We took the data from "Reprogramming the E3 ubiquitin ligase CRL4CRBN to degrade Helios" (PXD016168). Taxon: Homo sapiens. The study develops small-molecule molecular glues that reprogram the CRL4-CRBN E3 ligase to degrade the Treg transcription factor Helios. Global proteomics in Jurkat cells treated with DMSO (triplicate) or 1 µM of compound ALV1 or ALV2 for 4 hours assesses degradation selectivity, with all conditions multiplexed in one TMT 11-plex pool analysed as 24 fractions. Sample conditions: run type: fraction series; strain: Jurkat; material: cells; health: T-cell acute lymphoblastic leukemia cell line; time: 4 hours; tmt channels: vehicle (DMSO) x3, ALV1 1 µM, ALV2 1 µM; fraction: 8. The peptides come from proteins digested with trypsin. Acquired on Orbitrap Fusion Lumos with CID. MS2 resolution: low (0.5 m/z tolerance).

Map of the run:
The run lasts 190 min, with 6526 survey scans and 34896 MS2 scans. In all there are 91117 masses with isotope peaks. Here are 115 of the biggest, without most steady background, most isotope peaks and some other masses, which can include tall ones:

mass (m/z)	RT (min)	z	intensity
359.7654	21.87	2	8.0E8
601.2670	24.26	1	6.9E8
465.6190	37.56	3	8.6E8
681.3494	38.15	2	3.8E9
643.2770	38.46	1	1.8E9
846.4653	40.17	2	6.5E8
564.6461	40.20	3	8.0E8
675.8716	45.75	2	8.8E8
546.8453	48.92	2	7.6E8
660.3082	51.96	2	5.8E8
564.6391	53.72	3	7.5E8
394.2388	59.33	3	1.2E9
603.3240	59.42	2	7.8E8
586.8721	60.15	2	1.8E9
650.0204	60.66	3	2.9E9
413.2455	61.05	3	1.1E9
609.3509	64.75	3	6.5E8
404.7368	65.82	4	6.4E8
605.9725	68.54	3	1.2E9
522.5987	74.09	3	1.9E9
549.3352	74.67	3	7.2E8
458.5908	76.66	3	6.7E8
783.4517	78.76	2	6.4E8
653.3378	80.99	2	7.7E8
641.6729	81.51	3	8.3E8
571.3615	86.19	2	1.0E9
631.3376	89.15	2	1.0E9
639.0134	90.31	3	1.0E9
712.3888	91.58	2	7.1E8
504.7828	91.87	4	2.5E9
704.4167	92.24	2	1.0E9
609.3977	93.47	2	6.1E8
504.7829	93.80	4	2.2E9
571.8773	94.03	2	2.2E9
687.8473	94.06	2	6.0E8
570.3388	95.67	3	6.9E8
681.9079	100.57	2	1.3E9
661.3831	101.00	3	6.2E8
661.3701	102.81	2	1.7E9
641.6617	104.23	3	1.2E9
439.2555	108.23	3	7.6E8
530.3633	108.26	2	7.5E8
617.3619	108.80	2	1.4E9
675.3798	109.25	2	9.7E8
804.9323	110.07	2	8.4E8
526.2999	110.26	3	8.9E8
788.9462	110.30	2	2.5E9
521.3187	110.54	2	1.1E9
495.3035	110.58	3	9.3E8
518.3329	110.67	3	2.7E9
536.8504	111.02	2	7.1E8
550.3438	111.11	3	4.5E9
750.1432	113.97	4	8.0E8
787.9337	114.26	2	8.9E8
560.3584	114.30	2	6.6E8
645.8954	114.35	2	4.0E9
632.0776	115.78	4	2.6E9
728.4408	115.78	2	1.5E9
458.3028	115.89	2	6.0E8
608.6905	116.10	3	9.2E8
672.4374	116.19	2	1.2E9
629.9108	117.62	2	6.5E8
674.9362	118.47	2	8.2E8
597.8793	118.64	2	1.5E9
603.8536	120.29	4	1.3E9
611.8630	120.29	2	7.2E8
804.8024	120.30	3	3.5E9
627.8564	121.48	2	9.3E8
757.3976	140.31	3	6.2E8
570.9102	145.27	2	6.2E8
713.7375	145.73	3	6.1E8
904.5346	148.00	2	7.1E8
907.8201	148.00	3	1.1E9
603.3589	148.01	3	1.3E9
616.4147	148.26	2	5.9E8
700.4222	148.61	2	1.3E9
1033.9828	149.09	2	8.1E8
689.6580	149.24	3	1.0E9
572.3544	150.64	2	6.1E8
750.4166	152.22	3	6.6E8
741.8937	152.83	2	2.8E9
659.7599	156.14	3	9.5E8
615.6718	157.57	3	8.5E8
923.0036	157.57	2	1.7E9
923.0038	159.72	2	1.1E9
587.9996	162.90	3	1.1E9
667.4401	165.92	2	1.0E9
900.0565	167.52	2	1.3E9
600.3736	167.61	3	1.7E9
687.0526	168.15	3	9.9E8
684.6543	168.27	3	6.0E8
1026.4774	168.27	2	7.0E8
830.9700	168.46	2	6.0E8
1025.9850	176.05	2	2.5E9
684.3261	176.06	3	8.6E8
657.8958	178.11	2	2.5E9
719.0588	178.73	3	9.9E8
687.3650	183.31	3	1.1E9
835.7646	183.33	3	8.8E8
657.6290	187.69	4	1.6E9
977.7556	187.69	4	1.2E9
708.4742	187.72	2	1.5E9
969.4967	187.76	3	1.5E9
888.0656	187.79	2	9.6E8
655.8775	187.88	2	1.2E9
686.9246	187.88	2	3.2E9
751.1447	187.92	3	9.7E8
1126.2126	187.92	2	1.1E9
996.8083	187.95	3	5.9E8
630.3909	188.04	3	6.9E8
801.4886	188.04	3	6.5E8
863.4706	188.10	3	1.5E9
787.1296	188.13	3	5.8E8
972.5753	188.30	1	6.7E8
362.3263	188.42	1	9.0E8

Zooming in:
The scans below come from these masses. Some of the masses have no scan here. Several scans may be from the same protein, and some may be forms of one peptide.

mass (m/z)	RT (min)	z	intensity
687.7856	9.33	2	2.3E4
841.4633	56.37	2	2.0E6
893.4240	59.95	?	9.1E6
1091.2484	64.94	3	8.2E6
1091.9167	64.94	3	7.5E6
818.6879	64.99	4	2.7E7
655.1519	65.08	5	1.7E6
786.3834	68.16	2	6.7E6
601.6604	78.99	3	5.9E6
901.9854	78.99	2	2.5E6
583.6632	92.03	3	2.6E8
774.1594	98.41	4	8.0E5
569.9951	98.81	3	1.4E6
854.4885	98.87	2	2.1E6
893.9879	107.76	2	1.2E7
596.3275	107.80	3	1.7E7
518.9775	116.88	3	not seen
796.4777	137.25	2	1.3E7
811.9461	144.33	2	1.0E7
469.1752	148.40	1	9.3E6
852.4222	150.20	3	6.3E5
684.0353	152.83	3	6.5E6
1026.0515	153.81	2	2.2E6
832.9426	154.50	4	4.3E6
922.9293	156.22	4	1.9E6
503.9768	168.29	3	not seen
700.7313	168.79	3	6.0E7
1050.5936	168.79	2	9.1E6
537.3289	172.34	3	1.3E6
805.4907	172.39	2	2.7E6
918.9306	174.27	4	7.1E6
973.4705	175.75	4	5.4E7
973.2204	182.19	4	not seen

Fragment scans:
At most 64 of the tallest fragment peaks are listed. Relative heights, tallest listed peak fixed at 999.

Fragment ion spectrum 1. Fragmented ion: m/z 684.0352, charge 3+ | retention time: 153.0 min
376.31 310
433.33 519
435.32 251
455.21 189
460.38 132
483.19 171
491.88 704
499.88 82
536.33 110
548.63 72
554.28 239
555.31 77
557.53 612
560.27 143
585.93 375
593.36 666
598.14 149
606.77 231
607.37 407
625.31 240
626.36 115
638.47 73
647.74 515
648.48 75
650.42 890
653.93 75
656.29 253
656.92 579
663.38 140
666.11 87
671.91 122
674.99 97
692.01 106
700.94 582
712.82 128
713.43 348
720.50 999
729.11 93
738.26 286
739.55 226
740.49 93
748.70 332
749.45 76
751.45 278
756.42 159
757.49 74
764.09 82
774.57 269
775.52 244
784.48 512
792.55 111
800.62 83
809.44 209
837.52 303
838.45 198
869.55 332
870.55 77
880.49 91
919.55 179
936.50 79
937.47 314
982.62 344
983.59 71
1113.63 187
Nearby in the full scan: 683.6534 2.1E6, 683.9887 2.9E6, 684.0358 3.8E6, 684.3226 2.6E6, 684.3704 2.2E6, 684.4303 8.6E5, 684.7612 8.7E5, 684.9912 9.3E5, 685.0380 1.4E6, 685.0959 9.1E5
Candidate sequences: {"[TMT6plex]-C[Carbamidomethyl]GIPVIIMGETGC[Carbamidomethyl]GK[TMT6plex]": "firm"}
Protein: E3 ubiquitin-protein ligase RNF213 (RNF213, Q63HN8)
Peak identities: 376.31: y1; 433.33: y2; 460.38: y7-H2O^2+; 491.88: b7^2+; 557.53: b8^2+; 560.27: b3; 585.93: b9^2+; 593.36: y3; 647.74: y10^2+; 650.42: y4; 692.01: b11-H2O^2+; 700.94: b11^2+; 720.50: b12-H2O^2+; 751.45: y5; 756.42: b5; 757.49: b5 iso1; 800.62: b13-H2O^2+; 809.44: b13^2+; 869.55: b6; 870.55: b6 iso1; 880.49: y6; 937.47: y7; 982.62: b7; 983.59: b7 iso1; 1113.63: b8

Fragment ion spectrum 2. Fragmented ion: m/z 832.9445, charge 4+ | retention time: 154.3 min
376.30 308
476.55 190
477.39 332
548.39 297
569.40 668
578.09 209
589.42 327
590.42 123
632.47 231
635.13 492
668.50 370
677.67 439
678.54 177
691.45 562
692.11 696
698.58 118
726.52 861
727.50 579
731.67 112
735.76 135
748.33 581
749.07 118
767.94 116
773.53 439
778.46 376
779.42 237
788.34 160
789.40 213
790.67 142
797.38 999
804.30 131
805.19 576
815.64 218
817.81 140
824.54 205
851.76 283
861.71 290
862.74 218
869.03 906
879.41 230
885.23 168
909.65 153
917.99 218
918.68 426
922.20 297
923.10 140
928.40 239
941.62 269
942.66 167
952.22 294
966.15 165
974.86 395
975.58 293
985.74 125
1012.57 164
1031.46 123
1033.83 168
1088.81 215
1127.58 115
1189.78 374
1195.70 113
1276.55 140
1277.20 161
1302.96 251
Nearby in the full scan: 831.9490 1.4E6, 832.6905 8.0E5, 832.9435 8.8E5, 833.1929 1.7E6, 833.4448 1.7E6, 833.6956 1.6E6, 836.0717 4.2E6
Candidate sequences: {"[TMT6plex]-FVIHPESN[Deamidated]NLIIIETDHNAYTEATK[TMT6plex]": "tentative", "[TMT6plex]-FVIHPESNN[Deamidated]LIIIETDHNAYTEATK[TMT6plex]": "speculative"}
Protein: Splicing factor 3B subunit 3 (SF3B3, Q15393)
Peak identities under the best match: 376.30: y1; 477.39: y2; 548.39: y3; 578.09: b8^2+; 589.42: b3; 590.42: b3 iso1; 632.47: y9^2+; 635.13: b9^2+; 691.45: b10^2+; 726.52: b4; 778.46: y5; 779.42: y5 iso1; 805.19: y12^2+; 917.99: y14^2+; 941.62: y6; 942.66: y6 iso1; 974.86: y15^2+; 1012.57: y7; 1033.83: b16^2+

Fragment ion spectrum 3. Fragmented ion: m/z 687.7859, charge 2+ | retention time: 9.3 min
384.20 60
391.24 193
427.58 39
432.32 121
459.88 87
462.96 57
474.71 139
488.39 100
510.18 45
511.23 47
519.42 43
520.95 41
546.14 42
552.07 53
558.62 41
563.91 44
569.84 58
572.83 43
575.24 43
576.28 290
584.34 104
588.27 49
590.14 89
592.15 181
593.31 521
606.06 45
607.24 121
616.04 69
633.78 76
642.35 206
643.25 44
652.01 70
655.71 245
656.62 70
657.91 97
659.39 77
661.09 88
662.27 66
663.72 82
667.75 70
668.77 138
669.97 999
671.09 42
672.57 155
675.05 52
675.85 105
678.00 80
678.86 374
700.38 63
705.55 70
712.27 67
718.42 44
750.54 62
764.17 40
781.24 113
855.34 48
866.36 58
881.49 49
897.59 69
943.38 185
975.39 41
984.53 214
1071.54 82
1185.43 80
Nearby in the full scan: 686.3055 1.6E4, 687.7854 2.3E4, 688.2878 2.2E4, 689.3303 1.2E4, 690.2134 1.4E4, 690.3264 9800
Candidate sequences: {"[Acetyl]-M[Oxidation]NSSM[Oxidation]SSGSGSLR": "firm"}
Protein: Disks large homolog 3 (DLG3, Q92796)
Peak identities: 391.24: b3; 432.32: y4; 519.42: y5; 576.28: y6; 584.34: y12-H2O^2+; 593.31: y12^2+; 607.24: b5-H2O; 678.86: prec-H2O^2+; 712.27: b6; 750.54: y8; 781.24: b7-H2O; 897.59: y9; 943.38: b9; 984.53: y10; 1071.54: y11; 1185.43: y12

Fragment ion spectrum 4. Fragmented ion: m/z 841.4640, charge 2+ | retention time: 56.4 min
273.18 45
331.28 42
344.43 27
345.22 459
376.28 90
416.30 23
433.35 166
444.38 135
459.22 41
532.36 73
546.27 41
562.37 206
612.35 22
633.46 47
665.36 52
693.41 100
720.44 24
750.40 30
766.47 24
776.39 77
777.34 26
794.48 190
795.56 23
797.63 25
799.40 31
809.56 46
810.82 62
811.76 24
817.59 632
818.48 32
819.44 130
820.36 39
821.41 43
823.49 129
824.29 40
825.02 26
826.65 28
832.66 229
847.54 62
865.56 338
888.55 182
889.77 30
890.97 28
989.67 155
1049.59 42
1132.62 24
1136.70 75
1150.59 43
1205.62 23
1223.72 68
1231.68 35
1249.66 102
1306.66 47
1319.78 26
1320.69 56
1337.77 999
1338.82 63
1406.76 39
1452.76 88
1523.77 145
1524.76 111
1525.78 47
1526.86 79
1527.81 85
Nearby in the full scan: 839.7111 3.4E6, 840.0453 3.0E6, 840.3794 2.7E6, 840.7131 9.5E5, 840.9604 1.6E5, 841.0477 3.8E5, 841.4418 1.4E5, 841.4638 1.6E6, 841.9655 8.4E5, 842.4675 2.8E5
Candidate sequences: {"[TMT6plex]-N[Deamidated]NSFTAPSTVGK[TMT6plex]": "fair", "[TMT6plex]-NN[Deamidated]SFTAPSTVGK[TMT6plex]": "speculative"}
Protein: Poly(A)-specific ribonuclease PARN (PARN, O95453)
Peak identities under the best match: 345.22: b1; 376.28: y1; 416.30: y2-NH3; 433.35: y2; 459.22: b2; 532.36: y3; 546.27: b3; 612.35: y10^2+; 633.46: y4; 665.36: a4; 693.41: b4; 720.44: y5; 766.47: a5; 776.39: b5-H2O; 794.48: b5; 795.56: b5 iso1; 817.59: y6; 818.48: y6 iso1; 832.66: prec-H2O^2+; 847.54: b6-H2O; 865.56: b6; 888.55: y7; 989.67: y8; 1049.59: b8; 1132.62: b9-H2O; 1136.70: y9; 1150.59: b9; 1205.62: y10-H2O; 1223.72: y10; 1231.68: b10-H2O; 1249.66: b10; 1306.66: b11; 1319.78: y11-H2O; 1320.69: y11-NH3; 1337.77: y11; 1338.82: y11 iso1

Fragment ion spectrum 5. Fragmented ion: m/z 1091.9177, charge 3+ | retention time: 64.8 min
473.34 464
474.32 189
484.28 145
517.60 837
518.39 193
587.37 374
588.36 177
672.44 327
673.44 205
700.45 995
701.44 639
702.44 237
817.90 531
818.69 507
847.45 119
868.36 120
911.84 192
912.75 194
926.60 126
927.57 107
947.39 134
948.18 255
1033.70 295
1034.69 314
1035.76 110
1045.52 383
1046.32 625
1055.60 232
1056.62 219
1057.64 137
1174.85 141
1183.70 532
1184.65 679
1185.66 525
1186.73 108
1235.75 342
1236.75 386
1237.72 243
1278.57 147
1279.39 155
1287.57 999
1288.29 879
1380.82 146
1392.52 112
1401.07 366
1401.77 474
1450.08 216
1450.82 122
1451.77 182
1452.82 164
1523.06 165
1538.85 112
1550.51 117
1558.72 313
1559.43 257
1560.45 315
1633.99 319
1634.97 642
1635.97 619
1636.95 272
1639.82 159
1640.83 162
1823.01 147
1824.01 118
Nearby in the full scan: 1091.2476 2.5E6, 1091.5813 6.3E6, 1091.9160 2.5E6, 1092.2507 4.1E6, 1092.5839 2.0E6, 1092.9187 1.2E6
Candidate sequences: {"[TMT6plex]-AGDNIPEEQPVASTPTTVSDGENK[TMT6plex]K[TMT6plex] picked at isotope +2": "fair", "[TMT6plex]-AGDNIPEEQPVASTPTTVSDGEN[Deamidated]K[TMT6plex]K[TMT6plex] picked at isotope +1": "speculative"}
Protein: Thioredoxin-related transmembrane protein 2 (TMX2, Q9Y320)
Peak identities under the best match: 473.34: b3; 474.32: b3 iso1; 517.60: y5^2+; 587.37: b4; 588.36: b4 iso1; 700.45: b5; 868.36: y12^2+ or b15^2+; 911.84: y13^2+; 926.60: b7; 947.39: y14^2+; 1033.70: y5; 1045.52: y16^2+; 1055.60: b8; 1183.70: b9; 1235.75: y7; 1450.82: b12; 1633.99: y11

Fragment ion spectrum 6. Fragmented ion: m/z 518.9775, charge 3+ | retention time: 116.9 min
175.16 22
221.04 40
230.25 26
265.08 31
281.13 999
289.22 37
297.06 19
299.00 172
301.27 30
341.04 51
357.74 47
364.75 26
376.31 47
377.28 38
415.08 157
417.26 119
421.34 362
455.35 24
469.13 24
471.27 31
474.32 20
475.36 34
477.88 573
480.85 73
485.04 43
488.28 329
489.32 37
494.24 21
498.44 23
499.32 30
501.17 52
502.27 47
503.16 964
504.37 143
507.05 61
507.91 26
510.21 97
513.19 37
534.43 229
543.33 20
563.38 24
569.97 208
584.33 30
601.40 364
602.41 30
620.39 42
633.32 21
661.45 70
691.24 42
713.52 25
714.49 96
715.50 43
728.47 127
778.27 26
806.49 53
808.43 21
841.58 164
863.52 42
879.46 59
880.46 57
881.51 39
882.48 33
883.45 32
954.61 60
Candidate sequences: {"[TMT6plex]-LAEANLLLAQNR": "firm"}
Protein: snRNA-activating protein complex subunit 4 (SNAPC4, Q5SXM2)
Peak identities: 175.16: y1; 289.22: y2; 357.74: y6^2+; 417.26: y3; 421.34: b6^2+; 477.88: b7^2+; 488.28: y4; 489.32: y4 iso1; 534.43: b8^2+; 543.33: b3; 569.97: b9^2+; 584.33: y5-NH3; 601.40: y5; 602.41: y5 iso1; 714.49: y6; 715.50: y6 iso1; 728.47: b5; 841.58: b6; 954.61: b7

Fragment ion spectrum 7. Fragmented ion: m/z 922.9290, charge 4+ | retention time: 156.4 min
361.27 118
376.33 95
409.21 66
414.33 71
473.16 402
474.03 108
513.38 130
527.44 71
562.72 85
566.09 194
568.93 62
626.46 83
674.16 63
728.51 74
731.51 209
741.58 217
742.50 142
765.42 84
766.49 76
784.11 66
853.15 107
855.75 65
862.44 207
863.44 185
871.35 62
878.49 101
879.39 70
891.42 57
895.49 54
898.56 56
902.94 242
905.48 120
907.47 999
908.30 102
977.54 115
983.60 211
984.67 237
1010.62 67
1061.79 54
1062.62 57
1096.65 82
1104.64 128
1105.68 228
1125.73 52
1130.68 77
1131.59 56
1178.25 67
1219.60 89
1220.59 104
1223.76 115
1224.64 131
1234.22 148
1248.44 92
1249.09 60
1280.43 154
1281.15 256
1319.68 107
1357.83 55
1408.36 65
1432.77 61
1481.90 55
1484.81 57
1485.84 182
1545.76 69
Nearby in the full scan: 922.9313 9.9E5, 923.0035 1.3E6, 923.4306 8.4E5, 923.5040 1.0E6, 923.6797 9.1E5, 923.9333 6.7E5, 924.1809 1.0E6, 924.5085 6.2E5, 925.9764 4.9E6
Candidate sequences: {"[TMT6plex]-EDYQLVM[Oxidation]VC[Carbamidomethyl]DGDWEHC[Carbamidomethyl]YLPSAFSQHK[TMT6plex]": "firm"}
Protein: E3 ubiquitin-protein ligase RNF213 (RNF213, Q63HN8)
Peak identities: 376.33: y1; 513.38: y2; 566.09: y8^2+; 728.51: y4; 765.42: b4; 784.11: y11^2+; 878.49: b5; 879.39: b5 iso1; 977.54: b6; 984.67: b14-H2O^2+; 1130.68: y8; 1131.59: y8 iso1; 1223.76: b17^2+ or b8; 1224.64: y18-H2O^2+; 1280.43: b18^2+; 1319.68: b19-H2O^2+

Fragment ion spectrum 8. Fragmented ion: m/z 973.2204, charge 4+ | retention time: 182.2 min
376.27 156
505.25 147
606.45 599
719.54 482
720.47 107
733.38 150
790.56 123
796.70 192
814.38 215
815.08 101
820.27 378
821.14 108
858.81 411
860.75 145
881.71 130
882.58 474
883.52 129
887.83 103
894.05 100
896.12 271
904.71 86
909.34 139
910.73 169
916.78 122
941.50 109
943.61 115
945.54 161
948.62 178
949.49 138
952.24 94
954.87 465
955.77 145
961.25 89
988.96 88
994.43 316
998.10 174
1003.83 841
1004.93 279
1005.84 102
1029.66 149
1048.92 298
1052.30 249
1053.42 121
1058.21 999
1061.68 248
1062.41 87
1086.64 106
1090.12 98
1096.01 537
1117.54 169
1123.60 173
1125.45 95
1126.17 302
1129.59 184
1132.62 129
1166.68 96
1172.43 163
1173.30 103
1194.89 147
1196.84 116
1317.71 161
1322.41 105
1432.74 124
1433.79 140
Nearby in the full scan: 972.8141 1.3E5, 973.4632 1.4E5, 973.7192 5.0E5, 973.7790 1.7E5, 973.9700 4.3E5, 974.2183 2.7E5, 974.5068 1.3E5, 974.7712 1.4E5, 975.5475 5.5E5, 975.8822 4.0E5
Candidate sequences: {"[TMT6plex]-EVC[Carbamidomethyl]DGWSLANHEYFALQHADSSNFYITEK[TMT6plex]": "firm"}
Protein: Engulfment and cell motility protein 1 (ELMO1, Q92556)
Peak identities: 376.27: y1; 505.25: y2; 606.45: y3; 719.54: y4; 720.47: y4 iso1; 733.38: b4; 790.56: b5; 796.70: b18^3+; 820.27: b19^3+; 858.81: b20^3+; 882.58: y5; 883.52: y5 iso1; 896.12: b13^2+; 916.78: b22^3+; 941.50: y14^2+; 954.87: b23^3+; 1003.83: b24^3+; 1029.66: y6; 1058.21: b25^3+; 1061.68: b16^2+; 1129.59: b27^3+; 1196.84: y18^2+; 1317.71: y9; 1322.41: y20^2+; 1432.74: y10

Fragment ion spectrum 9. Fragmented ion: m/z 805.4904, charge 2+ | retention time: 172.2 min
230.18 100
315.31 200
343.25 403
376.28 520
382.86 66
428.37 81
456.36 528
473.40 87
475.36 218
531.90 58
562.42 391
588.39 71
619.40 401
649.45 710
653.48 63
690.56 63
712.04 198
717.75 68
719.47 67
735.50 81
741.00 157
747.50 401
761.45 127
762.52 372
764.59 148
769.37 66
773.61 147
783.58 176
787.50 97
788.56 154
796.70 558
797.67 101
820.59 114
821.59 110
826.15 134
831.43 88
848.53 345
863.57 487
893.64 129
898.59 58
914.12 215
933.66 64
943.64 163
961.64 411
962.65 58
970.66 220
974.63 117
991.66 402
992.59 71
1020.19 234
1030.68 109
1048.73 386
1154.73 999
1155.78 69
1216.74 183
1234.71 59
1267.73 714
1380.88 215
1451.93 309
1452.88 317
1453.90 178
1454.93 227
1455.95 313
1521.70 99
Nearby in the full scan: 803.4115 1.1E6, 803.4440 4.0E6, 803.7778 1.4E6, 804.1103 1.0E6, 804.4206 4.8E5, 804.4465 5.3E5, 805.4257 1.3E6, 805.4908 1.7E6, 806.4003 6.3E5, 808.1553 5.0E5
Candidate sequences: {"[TMT6plex]-LIYQTLSWK[TMT6plex]": "firm"}
Protein: Poly(A)-specific ribonuclease PARN (PARN, O95453)
Peak identities: 315.31: a1; 343.25: b1; 376.28: y1; 428.37: a2; 456.36: b2; 562.42: y2; 619.40: b3; 649.45: y3; 719.47: a4; 747.50: b4; 762.52: y4; 796.70: prec-H2O^2+; 820.59: a5; 831.43: b5-NH3; 848.53: b5; 863.57: y5; 933.66: a6; 943.64: b6-H2O; 961.64: b6; 962.65: b6 iso1; 974.63: y6-NH3; 991.66: y6; 992.59: y6 iso1; 1030.68: b7-H2O; 1048.73: b7; 1154.73: y7; 1155.78: y7 iso1; 1216.74: b8-H2O; 1234.71: b8; 1267.73: y8

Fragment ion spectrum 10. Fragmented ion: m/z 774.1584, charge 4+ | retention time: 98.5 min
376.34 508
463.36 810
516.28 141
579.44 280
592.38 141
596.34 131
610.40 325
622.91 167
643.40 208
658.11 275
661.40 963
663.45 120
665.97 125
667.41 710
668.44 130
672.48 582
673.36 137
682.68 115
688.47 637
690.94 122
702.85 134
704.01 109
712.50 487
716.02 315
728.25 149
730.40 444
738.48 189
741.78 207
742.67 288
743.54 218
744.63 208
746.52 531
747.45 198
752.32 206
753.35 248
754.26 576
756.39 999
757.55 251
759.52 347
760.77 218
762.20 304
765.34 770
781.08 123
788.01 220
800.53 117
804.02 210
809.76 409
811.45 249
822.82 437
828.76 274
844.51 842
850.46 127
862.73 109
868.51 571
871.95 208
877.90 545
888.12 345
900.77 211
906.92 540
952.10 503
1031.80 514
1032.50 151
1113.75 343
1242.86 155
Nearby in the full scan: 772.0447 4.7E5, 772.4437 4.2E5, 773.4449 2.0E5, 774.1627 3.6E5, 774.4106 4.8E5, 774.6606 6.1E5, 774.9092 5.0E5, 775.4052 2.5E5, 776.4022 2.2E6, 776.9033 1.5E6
Candidate sequences: {"[TMT6plex]-K[TMT6plex]PESSGISVSSGLSQC[Carbamidomethyl]YGGSGFSK[TMT6plex]": "firm"}
Protein: Forkhead box protein N3 (FOXN3, O00409)
Peak identities: 376.34: y1; 463.36: y2; 516.28: y8^2+; 579.44: b7^2+; 592.38: y3-H2O; 596.34: y9^2+; 610.40: y3; 622.91: b8^2+; 667.41: y4; 668.44: y4 iso1; 672.48: b9^2+; 716.02: b10^2+; 759.52: b11^2+; 788.01: b12^2+; 811.45: y6; 844.51: b13^2+; 850.46: y7-H2O; 868.51: y7; 888.12: b14^2+; 952.10: b15^2+; 1113.75: b17^2+; 1242.86: b21^2+

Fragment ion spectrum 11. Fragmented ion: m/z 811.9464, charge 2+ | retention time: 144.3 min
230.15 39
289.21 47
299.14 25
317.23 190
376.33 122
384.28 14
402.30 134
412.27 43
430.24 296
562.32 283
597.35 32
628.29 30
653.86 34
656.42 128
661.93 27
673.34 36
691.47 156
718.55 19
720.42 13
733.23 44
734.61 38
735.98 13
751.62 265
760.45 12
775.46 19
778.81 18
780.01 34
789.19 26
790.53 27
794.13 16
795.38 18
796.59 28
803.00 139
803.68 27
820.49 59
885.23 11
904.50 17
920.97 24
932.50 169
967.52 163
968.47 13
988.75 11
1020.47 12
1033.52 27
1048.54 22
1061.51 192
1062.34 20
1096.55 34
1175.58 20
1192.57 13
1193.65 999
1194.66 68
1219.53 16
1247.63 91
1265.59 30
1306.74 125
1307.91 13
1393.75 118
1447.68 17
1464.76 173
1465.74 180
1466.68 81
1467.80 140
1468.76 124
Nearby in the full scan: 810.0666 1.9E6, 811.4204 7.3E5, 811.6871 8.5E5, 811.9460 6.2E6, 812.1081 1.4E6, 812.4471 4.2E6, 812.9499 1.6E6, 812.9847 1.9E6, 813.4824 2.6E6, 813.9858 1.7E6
Candidate sequences: {"[TMT6plex]-SLPEFEEWK[TMT6plex]": "firm"}
Protein: DNA topoisomerase 2-alpha (TOP2A, P11388)
Peak identities: 289.21: a1; 317.23: b1; 376.33: y1; 402.30: a2; 412.27: b2-H2O; 430.24: b2; 562.32: y2; 597.35: y7^2+; 653.86: y8^2+; 656.42: b4; 673.34: y3-H2O; 691.47: y3; 803.00: prec-H2O^2+; 820.49: y4; 932.50: b6; 967.52: y5; 968.47: y5 iso1; 1033.52: a7; 1061.51: b7; 1062.34: b7 iso1; 1096.55: y6; 1175.58: y7-H2O; 1193.65: y7; 1194.66: y7 iso1; 1247.63: b8; 1306.74: y8; 1307.91: y8 iso1

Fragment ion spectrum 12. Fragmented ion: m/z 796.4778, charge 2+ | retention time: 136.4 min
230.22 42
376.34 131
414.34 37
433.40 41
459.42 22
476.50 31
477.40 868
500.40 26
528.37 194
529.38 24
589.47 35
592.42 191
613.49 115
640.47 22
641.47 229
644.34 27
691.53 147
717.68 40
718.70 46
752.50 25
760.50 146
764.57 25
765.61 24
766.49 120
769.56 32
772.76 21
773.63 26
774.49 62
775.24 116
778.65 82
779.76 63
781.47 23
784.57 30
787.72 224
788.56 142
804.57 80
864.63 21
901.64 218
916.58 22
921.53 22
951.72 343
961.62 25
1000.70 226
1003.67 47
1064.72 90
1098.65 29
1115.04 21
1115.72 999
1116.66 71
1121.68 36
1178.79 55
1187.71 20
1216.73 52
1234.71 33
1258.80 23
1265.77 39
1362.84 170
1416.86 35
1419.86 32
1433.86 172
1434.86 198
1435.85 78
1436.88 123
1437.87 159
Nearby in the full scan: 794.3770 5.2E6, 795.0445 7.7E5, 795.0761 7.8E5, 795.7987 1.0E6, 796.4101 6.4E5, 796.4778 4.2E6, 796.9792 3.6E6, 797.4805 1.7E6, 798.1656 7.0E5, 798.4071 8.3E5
Candidate sequences: {"[TMT6plex]-PSNIFLVDTK[TMT6plex]": "firm"}
Protein: Interferon-induced, double-stranded RNA-activated protein kinase (EIF2AK2, P19525)
Peak identities: 376.34: y1; 414.34: b2; 459.42: y2-H2O; 476.50: y6^2+; 477.40: y2; 500.40: a3; 528.37: b3; 529.38: b3 iso1; 592.42: y3; 613.49: a4; 641.47: b4; 691.53: y4; 760.50: a5; 787.72: prec-H2O^2+; 804.57: y5; 901.64: b6; 951.72: y6; 1000.70: b7; 1064.72: y7; 1098.65: b8-NH3; 1115.72: b8; 1116.66: b8 iso1; 1178.79: y8; 1216.73: b9; 1265.77: y9

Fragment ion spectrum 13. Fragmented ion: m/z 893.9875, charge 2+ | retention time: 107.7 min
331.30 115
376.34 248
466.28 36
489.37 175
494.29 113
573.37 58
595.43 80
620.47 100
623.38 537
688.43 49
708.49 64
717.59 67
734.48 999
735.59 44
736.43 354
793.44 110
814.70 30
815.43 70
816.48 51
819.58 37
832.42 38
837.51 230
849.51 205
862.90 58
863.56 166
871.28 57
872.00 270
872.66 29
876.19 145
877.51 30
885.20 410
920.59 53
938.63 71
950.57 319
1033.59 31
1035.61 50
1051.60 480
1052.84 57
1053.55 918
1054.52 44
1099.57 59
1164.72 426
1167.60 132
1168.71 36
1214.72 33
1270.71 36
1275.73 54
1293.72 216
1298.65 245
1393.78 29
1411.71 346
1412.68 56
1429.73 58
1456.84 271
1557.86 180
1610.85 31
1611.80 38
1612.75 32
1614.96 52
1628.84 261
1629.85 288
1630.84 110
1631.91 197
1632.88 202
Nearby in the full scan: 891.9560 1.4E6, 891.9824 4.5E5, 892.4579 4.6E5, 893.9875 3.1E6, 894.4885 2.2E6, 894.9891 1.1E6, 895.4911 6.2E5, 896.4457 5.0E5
Candidate sequences: {"[TMT6plex]-TYELTTDNMLK[TMT6plex]": "firm"}
Protein: E3 ubiquitin-protein ligase RNF213 (RNF213, Q63HN8)
Peak identities: 331.30: b1; 376.34: y1; 466.28: a2; 489.37: y2; 494.29: b2; 595.43: a3; 620.47: y3; 623.38: b3; 708.49: a4; 717.59: y4-NH3; 734.48: y4; 735.59: y4 iso1; 736.43: b4; 819.58: b5-H2O; 832.42: y5-NH3; 837.51: b5; 849.51: y5; 885.20: prec-H2O^2+; 920.59: b6-H2O; 938.63: b6; 950.57: y6; 1033.59: y7-H2O; 1035.61: b7-H2O; 1051.60: y7; 1053.55: b7; 1054.52: b7 iso1; 1164.72: y8; 1167.60: b8; 1168.71: b8 iso1; 1270.71: a9; 1275.73: y9-H2O; 1293.72: y9; 1298.65: b9; 1393.78: b10-H2O; 1411.71: b10; 1412.68: b10 iso1; 1456.84: y10

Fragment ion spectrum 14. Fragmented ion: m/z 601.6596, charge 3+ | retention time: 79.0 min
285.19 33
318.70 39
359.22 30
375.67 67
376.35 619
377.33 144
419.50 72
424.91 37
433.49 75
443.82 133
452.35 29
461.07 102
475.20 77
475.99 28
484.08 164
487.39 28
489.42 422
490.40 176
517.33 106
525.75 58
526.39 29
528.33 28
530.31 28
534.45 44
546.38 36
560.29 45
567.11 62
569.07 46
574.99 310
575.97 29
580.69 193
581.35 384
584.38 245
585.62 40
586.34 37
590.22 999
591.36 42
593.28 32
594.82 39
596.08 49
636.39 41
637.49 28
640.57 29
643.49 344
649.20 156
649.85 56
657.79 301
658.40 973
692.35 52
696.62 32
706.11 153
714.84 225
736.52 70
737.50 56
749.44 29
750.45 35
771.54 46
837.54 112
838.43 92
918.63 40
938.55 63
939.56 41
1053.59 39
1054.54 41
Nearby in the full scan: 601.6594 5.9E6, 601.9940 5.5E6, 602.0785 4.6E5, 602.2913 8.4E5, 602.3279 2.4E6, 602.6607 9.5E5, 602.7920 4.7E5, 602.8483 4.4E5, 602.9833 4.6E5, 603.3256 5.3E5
Relative to scan 13, the neutral mass is about 16.00 Da heavier. Shared peaks include scan 13's b4, b5, b6, b7, y1 and y2. Shifted by that mass: scan 13's y3 to 636.39, y4 to 750.45.
Candidate sequences: {"[TMT6plex]-TYELTTDNM[Oxidation]LK[TMT6plex]": "firm"}
Protein: E3 ubiquitin-protein ligase RNF213 (RNF213, Q63HN8)
Peak identities: 376.35: y1; 377.33: y1 iso1; 433.49: y5^2+; 461.07: b6-H2O^2+; 484.08: y6^2+; 489.42: y2; 490.40: y2 iso1; 534.45: y7^2+; 584.38: b8^2+; 636.39: y3; 649.20: b9-H2O^2+; 657.79: b9^2+; 714.84: b10^2+; 736.52: b4; 750.45: y4; 837.54: b5; 938.55: b6; 939.56: b6 iso1; 1053.59: b7

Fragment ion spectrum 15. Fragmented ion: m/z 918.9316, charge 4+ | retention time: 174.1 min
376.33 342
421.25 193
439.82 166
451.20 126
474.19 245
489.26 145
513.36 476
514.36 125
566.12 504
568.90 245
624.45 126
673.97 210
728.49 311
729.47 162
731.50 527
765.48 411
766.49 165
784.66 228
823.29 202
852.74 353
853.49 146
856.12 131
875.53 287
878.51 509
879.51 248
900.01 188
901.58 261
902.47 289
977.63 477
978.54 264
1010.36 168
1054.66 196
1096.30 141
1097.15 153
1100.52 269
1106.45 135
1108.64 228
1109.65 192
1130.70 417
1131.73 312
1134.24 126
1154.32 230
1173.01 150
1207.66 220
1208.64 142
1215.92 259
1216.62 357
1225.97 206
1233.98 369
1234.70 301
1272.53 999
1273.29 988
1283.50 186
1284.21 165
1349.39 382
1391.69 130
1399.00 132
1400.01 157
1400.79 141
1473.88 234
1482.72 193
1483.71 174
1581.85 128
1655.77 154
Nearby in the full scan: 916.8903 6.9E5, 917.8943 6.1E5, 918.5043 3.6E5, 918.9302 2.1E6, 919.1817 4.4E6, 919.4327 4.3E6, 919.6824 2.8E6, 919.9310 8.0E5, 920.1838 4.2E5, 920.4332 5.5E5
Relative to scan 7, the neutral mass is about 15.99 Da lighter. Shared peaks include scan 7's b4, b5, b6, y1, y2, y4, y8 and y8^2+. Moved by the same mass, divided by the ion's charge: that scan's b18^2+ to 1272.53.
Candidate sequences: {"[TMT6plex]-EDYQLVMVC[Carbamidomethyl]DGDWEHC[Carbamidomethyl]YLPSAFSQHK[TMT6plex]": "firm"}
Protein: E3 ubiquitin-protein ligase RNF213 (RNF213, Q63HN8)
Peak identities: 376.33: y1; 439.82: b5^2+; 474.19: b2 or y6^2+; 513.36: y2; 514.36: y2 iso1; 566.12: y8^2+; 624.45: y3-NH3; 673.97: y14^3+; 728.49: y4; 729.47: y4 iso1; 731.50: y16^3+; 765.48: b4; 766.49: b4 iso1; 852.74: y12^2+; 856.12: y19^3+; 875.53: y5; 878.51: b5; 879.51: b5 iso1; 977.63: b6; 978.54: b6 iso1; 1010.36: y14^2+; 1096.30: y16^2+; 1108.64: b7; 1109.65: b7 iso1; 1130.70: y8; 1131.73: y8 iso1; 1134.24: b16^2+; 1207.66: b8; 1208.64: b8 iso1; 1215.92: b17^2+; 1233.98: y18^2+; 1272.53: b18^2+; 1283.50: y19^2+; 1400.01: b21^2+; 1482.72: b10; 1483.71: b10 iso1

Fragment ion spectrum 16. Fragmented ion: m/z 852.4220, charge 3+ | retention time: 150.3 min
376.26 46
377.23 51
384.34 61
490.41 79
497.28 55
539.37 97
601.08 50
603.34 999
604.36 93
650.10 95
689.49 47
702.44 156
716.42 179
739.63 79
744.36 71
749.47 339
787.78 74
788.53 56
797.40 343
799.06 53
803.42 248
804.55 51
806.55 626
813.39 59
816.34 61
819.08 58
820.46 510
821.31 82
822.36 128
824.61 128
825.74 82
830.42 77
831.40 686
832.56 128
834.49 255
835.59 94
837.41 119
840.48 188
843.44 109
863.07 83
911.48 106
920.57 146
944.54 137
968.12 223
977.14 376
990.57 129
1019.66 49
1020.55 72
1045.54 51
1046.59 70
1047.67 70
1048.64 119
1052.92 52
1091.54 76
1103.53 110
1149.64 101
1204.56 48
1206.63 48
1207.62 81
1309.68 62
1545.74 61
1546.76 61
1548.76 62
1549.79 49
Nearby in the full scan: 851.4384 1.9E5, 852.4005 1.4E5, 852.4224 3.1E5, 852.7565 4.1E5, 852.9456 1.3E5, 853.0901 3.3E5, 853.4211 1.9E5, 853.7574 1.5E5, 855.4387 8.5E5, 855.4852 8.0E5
Candidate sequences: {"[TMT6plex]-FIC[Carbamidomethyl]VTPTTC[Carbamidomethyl]SNTIDLPM[Oxidation]SPR": "firm"}
Protein: Signal transducer and activator of transcription 3 (STAT3, P40763)
Peak identities: 377.23: b1; 490.41: b2; 603.34: y5; 604.36: y5 iso1; 716.42: y6; 749.47: b4; 797.40: b12-H2O^2+; 806.55: b12^2+; 813.39: y7-H2O; 831.40: y7; 832.56: y7 iso1; 863.07: b13^2+; 911.48: b14-H2O^2+; 920.57: b14^2+; 944.54: y8; 968.12: b15-H2O^2+; 977.14: b15^2+; 1045.54: y9; 1048.64: b7; 1149.64: b8; 1309.68: b9

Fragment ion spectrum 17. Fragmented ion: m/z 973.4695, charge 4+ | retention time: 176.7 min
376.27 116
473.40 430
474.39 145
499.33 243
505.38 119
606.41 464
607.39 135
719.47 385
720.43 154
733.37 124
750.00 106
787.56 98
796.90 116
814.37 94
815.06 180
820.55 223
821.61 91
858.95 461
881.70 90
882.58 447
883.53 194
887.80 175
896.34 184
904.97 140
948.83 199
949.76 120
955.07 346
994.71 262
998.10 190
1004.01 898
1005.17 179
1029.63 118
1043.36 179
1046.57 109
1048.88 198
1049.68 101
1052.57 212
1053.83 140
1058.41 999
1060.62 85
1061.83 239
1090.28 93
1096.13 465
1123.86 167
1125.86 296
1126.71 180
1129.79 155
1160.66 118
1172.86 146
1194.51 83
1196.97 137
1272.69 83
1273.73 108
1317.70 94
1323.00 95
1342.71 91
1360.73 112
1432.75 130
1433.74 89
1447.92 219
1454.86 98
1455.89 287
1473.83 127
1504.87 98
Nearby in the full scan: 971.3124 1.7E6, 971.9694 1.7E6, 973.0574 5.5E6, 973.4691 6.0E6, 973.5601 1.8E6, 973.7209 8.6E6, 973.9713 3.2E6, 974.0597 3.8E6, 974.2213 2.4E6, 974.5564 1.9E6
Candidate sequences: {"[TMT6plex]-EVC[Carbamidomethyl]DGWSLANHEYFALQHADSSNFYITEK[TMT6plex] picked at isotope +1": "fair", "[TMT6plex]-EVC[Carbamidomethyl]DGWSLAN[Deamidated]HEYFALQHADSSNFYITEK[TMT6plex]": "speculative"}
Protein: Engulfment and cell motility protein 1 (ELMO1, Q92556), if the peptide is right
Peak identities under the best match: 376.27: y1; 505.38: y2; 606.41: y3; 607.39: y3 iso1; 719.47: y4; 720.43: y4 iso1; 733.37: b4; 750.00: b11^2+; 814.37: b12^2+ or b19-H2O^3+; 882.58: y5; 883.53: y5 iso1; 1029.63: y6; 1061.83: b16^2+; 1125.86: b17^2+; 1194.51: b18^2+; 1196.97: y18^2+; 1317.70: y9; 1432.75: y10; 1433.74: y10 iso1; 1504.87: b24^2+

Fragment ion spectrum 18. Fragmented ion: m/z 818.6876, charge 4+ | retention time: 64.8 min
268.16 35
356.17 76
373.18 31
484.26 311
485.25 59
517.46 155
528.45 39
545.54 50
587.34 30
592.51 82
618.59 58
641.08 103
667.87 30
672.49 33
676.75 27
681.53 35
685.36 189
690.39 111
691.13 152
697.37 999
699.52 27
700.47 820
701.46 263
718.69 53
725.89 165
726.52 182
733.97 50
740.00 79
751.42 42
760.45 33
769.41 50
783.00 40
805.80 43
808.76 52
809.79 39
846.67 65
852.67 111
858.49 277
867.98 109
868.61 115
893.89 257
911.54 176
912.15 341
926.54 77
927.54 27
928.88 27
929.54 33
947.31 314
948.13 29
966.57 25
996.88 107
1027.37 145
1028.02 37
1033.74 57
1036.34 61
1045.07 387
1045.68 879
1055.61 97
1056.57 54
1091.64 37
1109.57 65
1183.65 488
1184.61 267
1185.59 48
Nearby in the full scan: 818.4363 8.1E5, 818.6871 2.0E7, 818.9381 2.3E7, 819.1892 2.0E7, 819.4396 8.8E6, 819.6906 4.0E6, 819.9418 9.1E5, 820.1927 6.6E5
Candidate sequences: {"[TMT6plex]-AGDNIPEEQPVASTPTTVSDGENK[TMT6plex]K[TMT6plex]": "firm"}
Protein: Thioredoxin-related transmembrane protein 2 (TMX2, Q9Y320)
Peak identities: 517.46: y5^2+; 587.34: b4; 592.51: b9^2+; 641.08: b10^2+; 667.87: y8^2+; 690.39: b11^2+; 697.37: y16^3+; 700.47: b5; 701.46: b5 iso1; 725.89: b12^2+; 858.49: y20^3+; 867.98: y12^2+; 911.54: y13^2+; 926.54: b7; 927.54: b7 iso1; 947.31: y14^2+; 996.88: y15^2+; 1033.74: y5; 1045.07: y16^2+; 1055.61: b8; 1056.57: b8 iso1; 1183.65: b9; 1184.61: b9 iso1

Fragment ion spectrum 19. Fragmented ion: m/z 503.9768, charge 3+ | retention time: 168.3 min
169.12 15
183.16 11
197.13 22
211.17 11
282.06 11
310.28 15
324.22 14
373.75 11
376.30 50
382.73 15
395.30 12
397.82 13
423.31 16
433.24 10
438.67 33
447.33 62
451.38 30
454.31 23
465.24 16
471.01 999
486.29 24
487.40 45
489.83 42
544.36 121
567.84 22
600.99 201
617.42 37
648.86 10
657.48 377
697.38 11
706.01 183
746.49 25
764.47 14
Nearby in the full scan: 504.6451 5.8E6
Candidate sequences: {"VPILWHFLQK[TMT6plex]": "firm"}
Protein: E3 ubiquitin-protein ligase RNF213 (RNF213, Q63HN8)
Peak identities: 197.13: b2; 376.30: y1; 447.33: b7^2+; 451.38: y5^2+; 471.01: y9^3+; 486.29: y2-H2O; 487.40: y2-NH3; 544.36: y6^2+; 567.84: b9^2+; 600.99: y7^2+; 617.42: y3; 657.48: y8^2+; 706.01: y9^2+

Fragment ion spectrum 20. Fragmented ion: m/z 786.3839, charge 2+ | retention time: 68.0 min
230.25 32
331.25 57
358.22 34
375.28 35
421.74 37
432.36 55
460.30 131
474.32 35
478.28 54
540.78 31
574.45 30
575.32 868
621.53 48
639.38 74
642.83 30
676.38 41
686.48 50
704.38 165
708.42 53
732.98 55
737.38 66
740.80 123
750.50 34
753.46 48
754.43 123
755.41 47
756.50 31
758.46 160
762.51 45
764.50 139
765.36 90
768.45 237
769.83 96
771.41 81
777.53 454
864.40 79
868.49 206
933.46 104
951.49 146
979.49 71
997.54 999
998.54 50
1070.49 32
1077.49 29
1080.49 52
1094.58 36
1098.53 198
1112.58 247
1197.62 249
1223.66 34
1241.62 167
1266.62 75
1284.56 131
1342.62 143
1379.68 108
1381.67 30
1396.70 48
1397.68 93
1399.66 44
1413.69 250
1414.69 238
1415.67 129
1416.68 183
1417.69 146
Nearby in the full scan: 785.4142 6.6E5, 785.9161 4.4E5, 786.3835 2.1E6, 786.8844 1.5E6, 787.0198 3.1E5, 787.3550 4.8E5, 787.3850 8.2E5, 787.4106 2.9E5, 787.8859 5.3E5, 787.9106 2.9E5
Candidate sequences: {"[TMT6plex]-TEDEC[Carbamidomethyl]SFVSLR": "firm"}
Protein: E3 ubiquitin-protein ligase RNF213 (RNF213, Q63HN8)
Peak identities: 331.25: b1; 358.22: y3-NH3; 375.28: y3; 432.36: a2; 460.30: b2; 474.32: y4; 575.32: b3; 676.38: a4; 686.48: b4-H2O; 704.38: b4; 708.42: y6; 777.53: prec-H2O^2+; 864.40: b5; 868.49: y7; 933.46: b6-H2O; 951.49: b6; 979.49: y8-H2O; 997.54: y8; 998.54: y8 iso1; 1070.49: a7; 1080.49: b7-H2O; 1094.58: y9-H2O; 1098.53: b7; 1112.58: y9; 1197.62: b8; 1223.66: y10-H2O; 1241.62: y10; 1266.62: b9-H2O; 1284.56: b9; 1379.68: b10-H2O; 1397.68: b10

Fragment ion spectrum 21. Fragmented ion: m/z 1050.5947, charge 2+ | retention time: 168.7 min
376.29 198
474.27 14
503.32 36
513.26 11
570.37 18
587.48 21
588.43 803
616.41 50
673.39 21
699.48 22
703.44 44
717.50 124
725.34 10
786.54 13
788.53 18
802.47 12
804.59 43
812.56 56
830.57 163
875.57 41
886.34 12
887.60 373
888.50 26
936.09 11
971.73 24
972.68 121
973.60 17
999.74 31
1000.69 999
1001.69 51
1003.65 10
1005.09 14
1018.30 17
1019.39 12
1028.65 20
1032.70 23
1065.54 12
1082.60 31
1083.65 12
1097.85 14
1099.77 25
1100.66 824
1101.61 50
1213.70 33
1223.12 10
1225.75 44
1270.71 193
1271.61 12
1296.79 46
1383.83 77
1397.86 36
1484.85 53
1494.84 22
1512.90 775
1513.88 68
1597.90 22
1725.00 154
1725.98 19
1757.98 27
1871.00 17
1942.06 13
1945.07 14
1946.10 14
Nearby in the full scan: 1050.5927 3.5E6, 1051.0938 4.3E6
Candidate sequences: {"[TMT6plex]-LC[Carbamidomethyl]LTLGIPQATDPDK[TMT6plex]": "firm"}
Protein: E3 ubiquitin-protein ligase RNF213 (RNF213, Q63HN8)
Peak identities: 376.29: y1; 503.32: b2; 588.43: y3 or a3; 616.41: b3; 699.48: b4-H2O; 703.44: y4; 717.50: b4; 804.59: y5; 812.56: b5-H2O; 830.57: b5; 875.57: y6; 887.60: b6; 888.50: b6 iso1; 972.68: a7; 1000.69: b7; 1001.69: b7 iso1; 1082.60: y8-H2O; 1100.66: y8; 1101.61: y8 iso1; 1213.70: y9; 1225.75: b9; 1270.71: y10; 1271.61: y10 iso1; 1296.79: b10; 1383.83: y11; 1397.86: b11; 1494.84: b12-H2O; 1512.90: b12; 1513.88: b12 iso1; 1597.90: y13; 1725.00: b14; 1725.98: b14 iso1; 1757.98: y14

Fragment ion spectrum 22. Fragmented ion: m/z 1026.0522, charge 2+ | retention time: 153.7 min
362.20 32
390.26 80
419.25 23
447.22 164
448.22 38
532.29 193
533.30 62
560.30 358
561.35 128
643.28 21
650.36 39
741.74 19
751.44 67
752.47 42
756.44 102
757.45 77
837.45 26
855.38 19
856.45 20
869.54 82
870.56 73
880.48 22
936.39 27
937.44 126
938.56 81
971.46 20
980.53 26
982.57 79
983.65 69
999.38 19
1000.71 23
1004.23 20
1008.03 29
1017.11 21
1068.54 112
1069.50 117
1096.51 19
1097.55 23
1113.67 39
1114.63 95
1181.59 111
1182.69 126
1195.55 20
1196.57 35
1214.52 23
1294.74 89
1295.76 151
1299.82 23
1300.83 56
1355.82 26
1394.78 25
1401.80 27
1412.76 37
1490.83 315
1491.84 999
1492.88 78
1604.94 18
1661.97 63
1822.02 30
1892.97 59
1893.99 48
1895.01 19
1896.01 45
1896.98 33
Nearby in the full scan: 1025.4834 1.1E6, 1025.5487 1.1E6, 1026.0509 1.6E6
Candidate sequences: {"[TMT6plex]-C[Carbamidomethyl]GIPVIIMGETGC[Carbamidomethyl]GK[TMT6plex] picked at isotope +1": "firm"}
Protein: E3 ubiquitin-protein ligase RNF213 (RNF213, Q63HN8)
Peak identities: 362.20: a1; 390.26: b1; 419.25: a2; 447.22: b2; 448.22: b2 iso1; 532.29: a3; 560.30: b3; 561.35: b3 iso1; 650.36: y4; 751.44: y5; 752.47: y5 iso1; 756.44: b5; 869.54: b6; 880.48: y6; 937.44: y7; 938.56: y7 iso1; 982.57: b7; 1068.54: y8; 1113.67: b8; 1181.59: y9; 1294.74: y10; 1299.82: b10; 1490.83: y12

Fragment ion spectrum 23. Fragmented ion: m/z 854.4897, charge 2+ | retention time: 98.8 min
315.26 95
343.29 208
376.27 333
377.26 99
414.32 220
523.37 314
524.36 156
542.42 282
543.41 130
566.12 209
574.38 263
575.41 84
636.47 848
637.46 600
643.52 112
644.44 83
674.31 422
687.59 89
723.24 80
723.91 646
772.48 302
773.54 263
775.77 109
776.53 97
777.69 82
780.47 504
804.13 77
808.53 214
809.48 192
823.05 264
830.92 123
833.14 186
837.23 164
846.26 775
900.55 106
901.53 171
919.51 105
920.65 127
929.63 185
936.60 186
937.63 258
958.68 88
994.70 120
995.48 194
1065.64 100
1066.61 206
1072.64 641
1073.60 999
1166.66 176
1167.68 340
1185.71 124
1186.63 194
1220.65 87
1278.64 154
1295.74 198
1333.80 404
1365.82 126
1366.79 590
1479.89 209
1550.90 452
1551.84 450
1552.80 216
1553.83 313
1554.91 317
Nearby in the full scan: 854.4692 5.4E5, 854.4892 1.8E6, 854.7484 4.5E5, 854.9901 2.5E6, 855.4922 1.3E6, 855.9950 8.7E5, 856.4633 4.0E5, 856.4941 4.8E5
Candidate sequences: {"[TMT6plex]-LAQTEQGDIFK[TMT6plex]": "firm"}
Protein: Splicing factor 3B subunit 3 (SF3B3, Q15393)
Peak identities: 315.26: a1; 343.29: b1; 376.27: y1; 377.26: y1 iso1; 414.32: b2; 523.37: y2; 542.42: b3; 543.41: b3 iso1; 636.47: y3; 643.52: b4; 772.48: b5; 808.53: y5; 900.55: b6; 919.51: y6-NH3; 936.60: y6; 1065.64: y7; 1072.64: b8; 1166.66: y8; 1167.68: b9-H2O; 1185.71: b9; 1365.82: y10

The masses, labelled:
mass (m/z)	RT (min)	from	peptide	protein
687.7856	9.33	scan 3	[Acetyl]-M[Oxidation]NSSM[Oxidation]SSGSGSLR	DLG3
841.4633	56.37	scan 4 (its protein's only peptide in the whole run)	[TMT6plex]-N[Deamidated]NSFTAPSTVGK[TMT6plex] (site uncertain)	PARN (rests on one peptide)
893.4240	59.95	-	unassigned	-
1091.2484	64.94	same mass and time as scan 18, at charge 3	[TMT6plex]-AGDNIPEEQPVASTPTTVSDGENK[TMT6plex]K[TMT6plex]	TMX2
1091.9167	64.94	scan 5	[TMT6plex]-AGDNIPEEQPVASTPTTVSDGENK[TMT6plex]K[TMT6plex] picked at isotope +2 (uncertain)	TMX2
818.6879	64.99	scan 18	[TMT6plex]-AGDNIPEEQPVASTPTTVSDGENK[TMT6plex]K[TMT6plex]	TMX2
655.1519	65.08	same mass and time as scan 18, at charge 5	[TMT6plex]-AGDNIPEEQPVASTPTTVSDGENK[TMT6plex]K[TMT6plex]	TMX2
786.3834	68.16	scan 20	[TMT6plex]-TEDEC[Carbamidomethyl]SFVSLR	RNF213
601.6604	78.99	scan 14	[TMT6plex]-TYELTTDNM[Oxidation]LK[TMT6plex]	RNF213
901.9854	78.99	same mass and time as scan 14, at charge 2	[TMT6plex]-TYELTTDNM[Oxidation]LK[TMT6plex]	RNF213
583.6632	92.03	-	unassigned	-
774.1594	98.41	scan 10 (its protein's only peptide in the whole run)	[TMT6plex]-K[TMT6plex]PESSGISVSSGLSQC[Carbamidomethyl]YGGSGFSK[TMT6plex]	FOXN3 (rests on one peptide)
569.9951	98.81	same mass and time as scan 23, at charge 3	[TMT6plex]-LAQTEQGDIFK[TMT6plex]	SF3B3
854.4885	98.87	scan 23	[TMT6plex]-LAQTEQGDIFK[TMT6plex]	SF3B3
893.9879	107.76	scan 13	[TMT6plex]-TYELTTDNMLK[TMT6plex]	RNF213
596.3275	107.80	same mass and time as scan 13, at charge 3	[TMT6plex]-TYELTTDNMLK[TMT6plex]	RNF213
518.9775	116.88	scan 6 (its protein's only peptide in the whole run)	[TMT6plex]-LAEANLLLAQNR	SNAPC4 (rests on one peptide)
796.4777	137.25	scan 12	[TMT6plex]-PSNIFLVDTK[TMT6plex]	EIF2AK2
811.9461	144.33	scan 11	[TMT6plex]-SLPEFEEWK[TMT6plex]	TOP2A
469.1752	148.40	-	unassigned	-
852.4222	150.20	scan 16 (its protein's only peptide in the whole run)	[TMT6plex]-FIC[Carbamidomethyl]VTPTTC[Carbamidomethyl]SNTIDLPM[Oxidation]SPR	STAT3 (rests on one peptide)
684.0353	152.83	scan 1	[TMT6plex]-C[Carbamidomethyl]GIPVIIMGETGC[Carbamidomethyl]GK[TMT6plex]	RNF213
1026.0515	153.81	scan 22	[TMT6plex]-C[Carbamidomethyl]GIPVIIMGETGC[Carbamidomethyl]GK[TMT6plex] picked at isotope +1	RNF213
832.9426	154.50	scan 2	[TMT6plex]-FVIHPESN[Deamidated]NLIIIETDHNAYTEATK[TMT6plex] (site uncertain)	SF3B3
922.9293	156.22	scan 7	[TMT6plex]-EDYQLVM[Oxidation]VC[Carbamidomethyl]DGDWEHC[Carbamidomethyl]YLPSAFSQHK[TMT6plex]	RNF213
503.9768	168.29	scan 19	VPILWHFLQK[TMT6plex]	RNF213
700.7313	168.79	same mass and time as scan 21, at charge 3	[TMT6plex]-LC[Carbamidomethyl]LTLGIPQATDPDK[TMT6plex]	RNF213
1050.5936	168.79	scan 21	[TMT6plex]-LC[Carbamidomethyl]LTLGIPQATDPDK[TMT6plex]	RNF213
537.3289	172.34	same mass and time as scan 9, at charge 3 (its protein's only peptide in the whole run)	[TMT6plex]-LIYQTLSWK[TMT6plex]	PARN (rests on one peptide)
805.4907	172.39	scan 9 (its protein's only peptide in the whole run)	[TMT6plex]-LIYQTLSWK[TMT6plex]	PARN (rests on one peptide)
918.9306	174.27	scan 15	[TMT6plex]-EDYQLVMVC[Carbamidomethyl]DGDWEHC[Carbamidomethyl]YLPSAFSQHK[TMT6plex]	RNF213
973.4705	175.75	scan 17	[TMT6plex]-EVC[Carbamidomethyl]DGWSLANHEYFALQHADSSNFYITEK[TMT6plex] picked at isotope +1 (uncertain)	ELMO1, if the peptide is right
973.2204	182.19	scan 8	[TMT6plex]-EVC[Carbamidomethyl]DGWSLANHEYFALQHADSSNFYITEK[TMT6plex]	ELMO1

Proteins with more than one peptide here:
- Scans 1, 7, 13, 14, 15, 19, 20, 21 and 22: 6 peptides of E3 ubiquitin-protein ligase RNF213 (RNF213, Q63HN8). These scans cover residues 1922-1947, 2377-2402, 2412-2426, 2629-2639 and 4765-4774 of its 5207 residues.
- Scans 2 and 23: 2 peptides of Splicing factor 3B subunit 3 (SF3B3, Q15393). These scans cover residues 302-312 and 788-812 of its 1217 residues.
- Scans 4 and 9: 2 peptides of Poly(A)-specific ribonuclease PARN (PARN, O95453). These scans cover residues 212-220 and 555-566 of its 639 residues.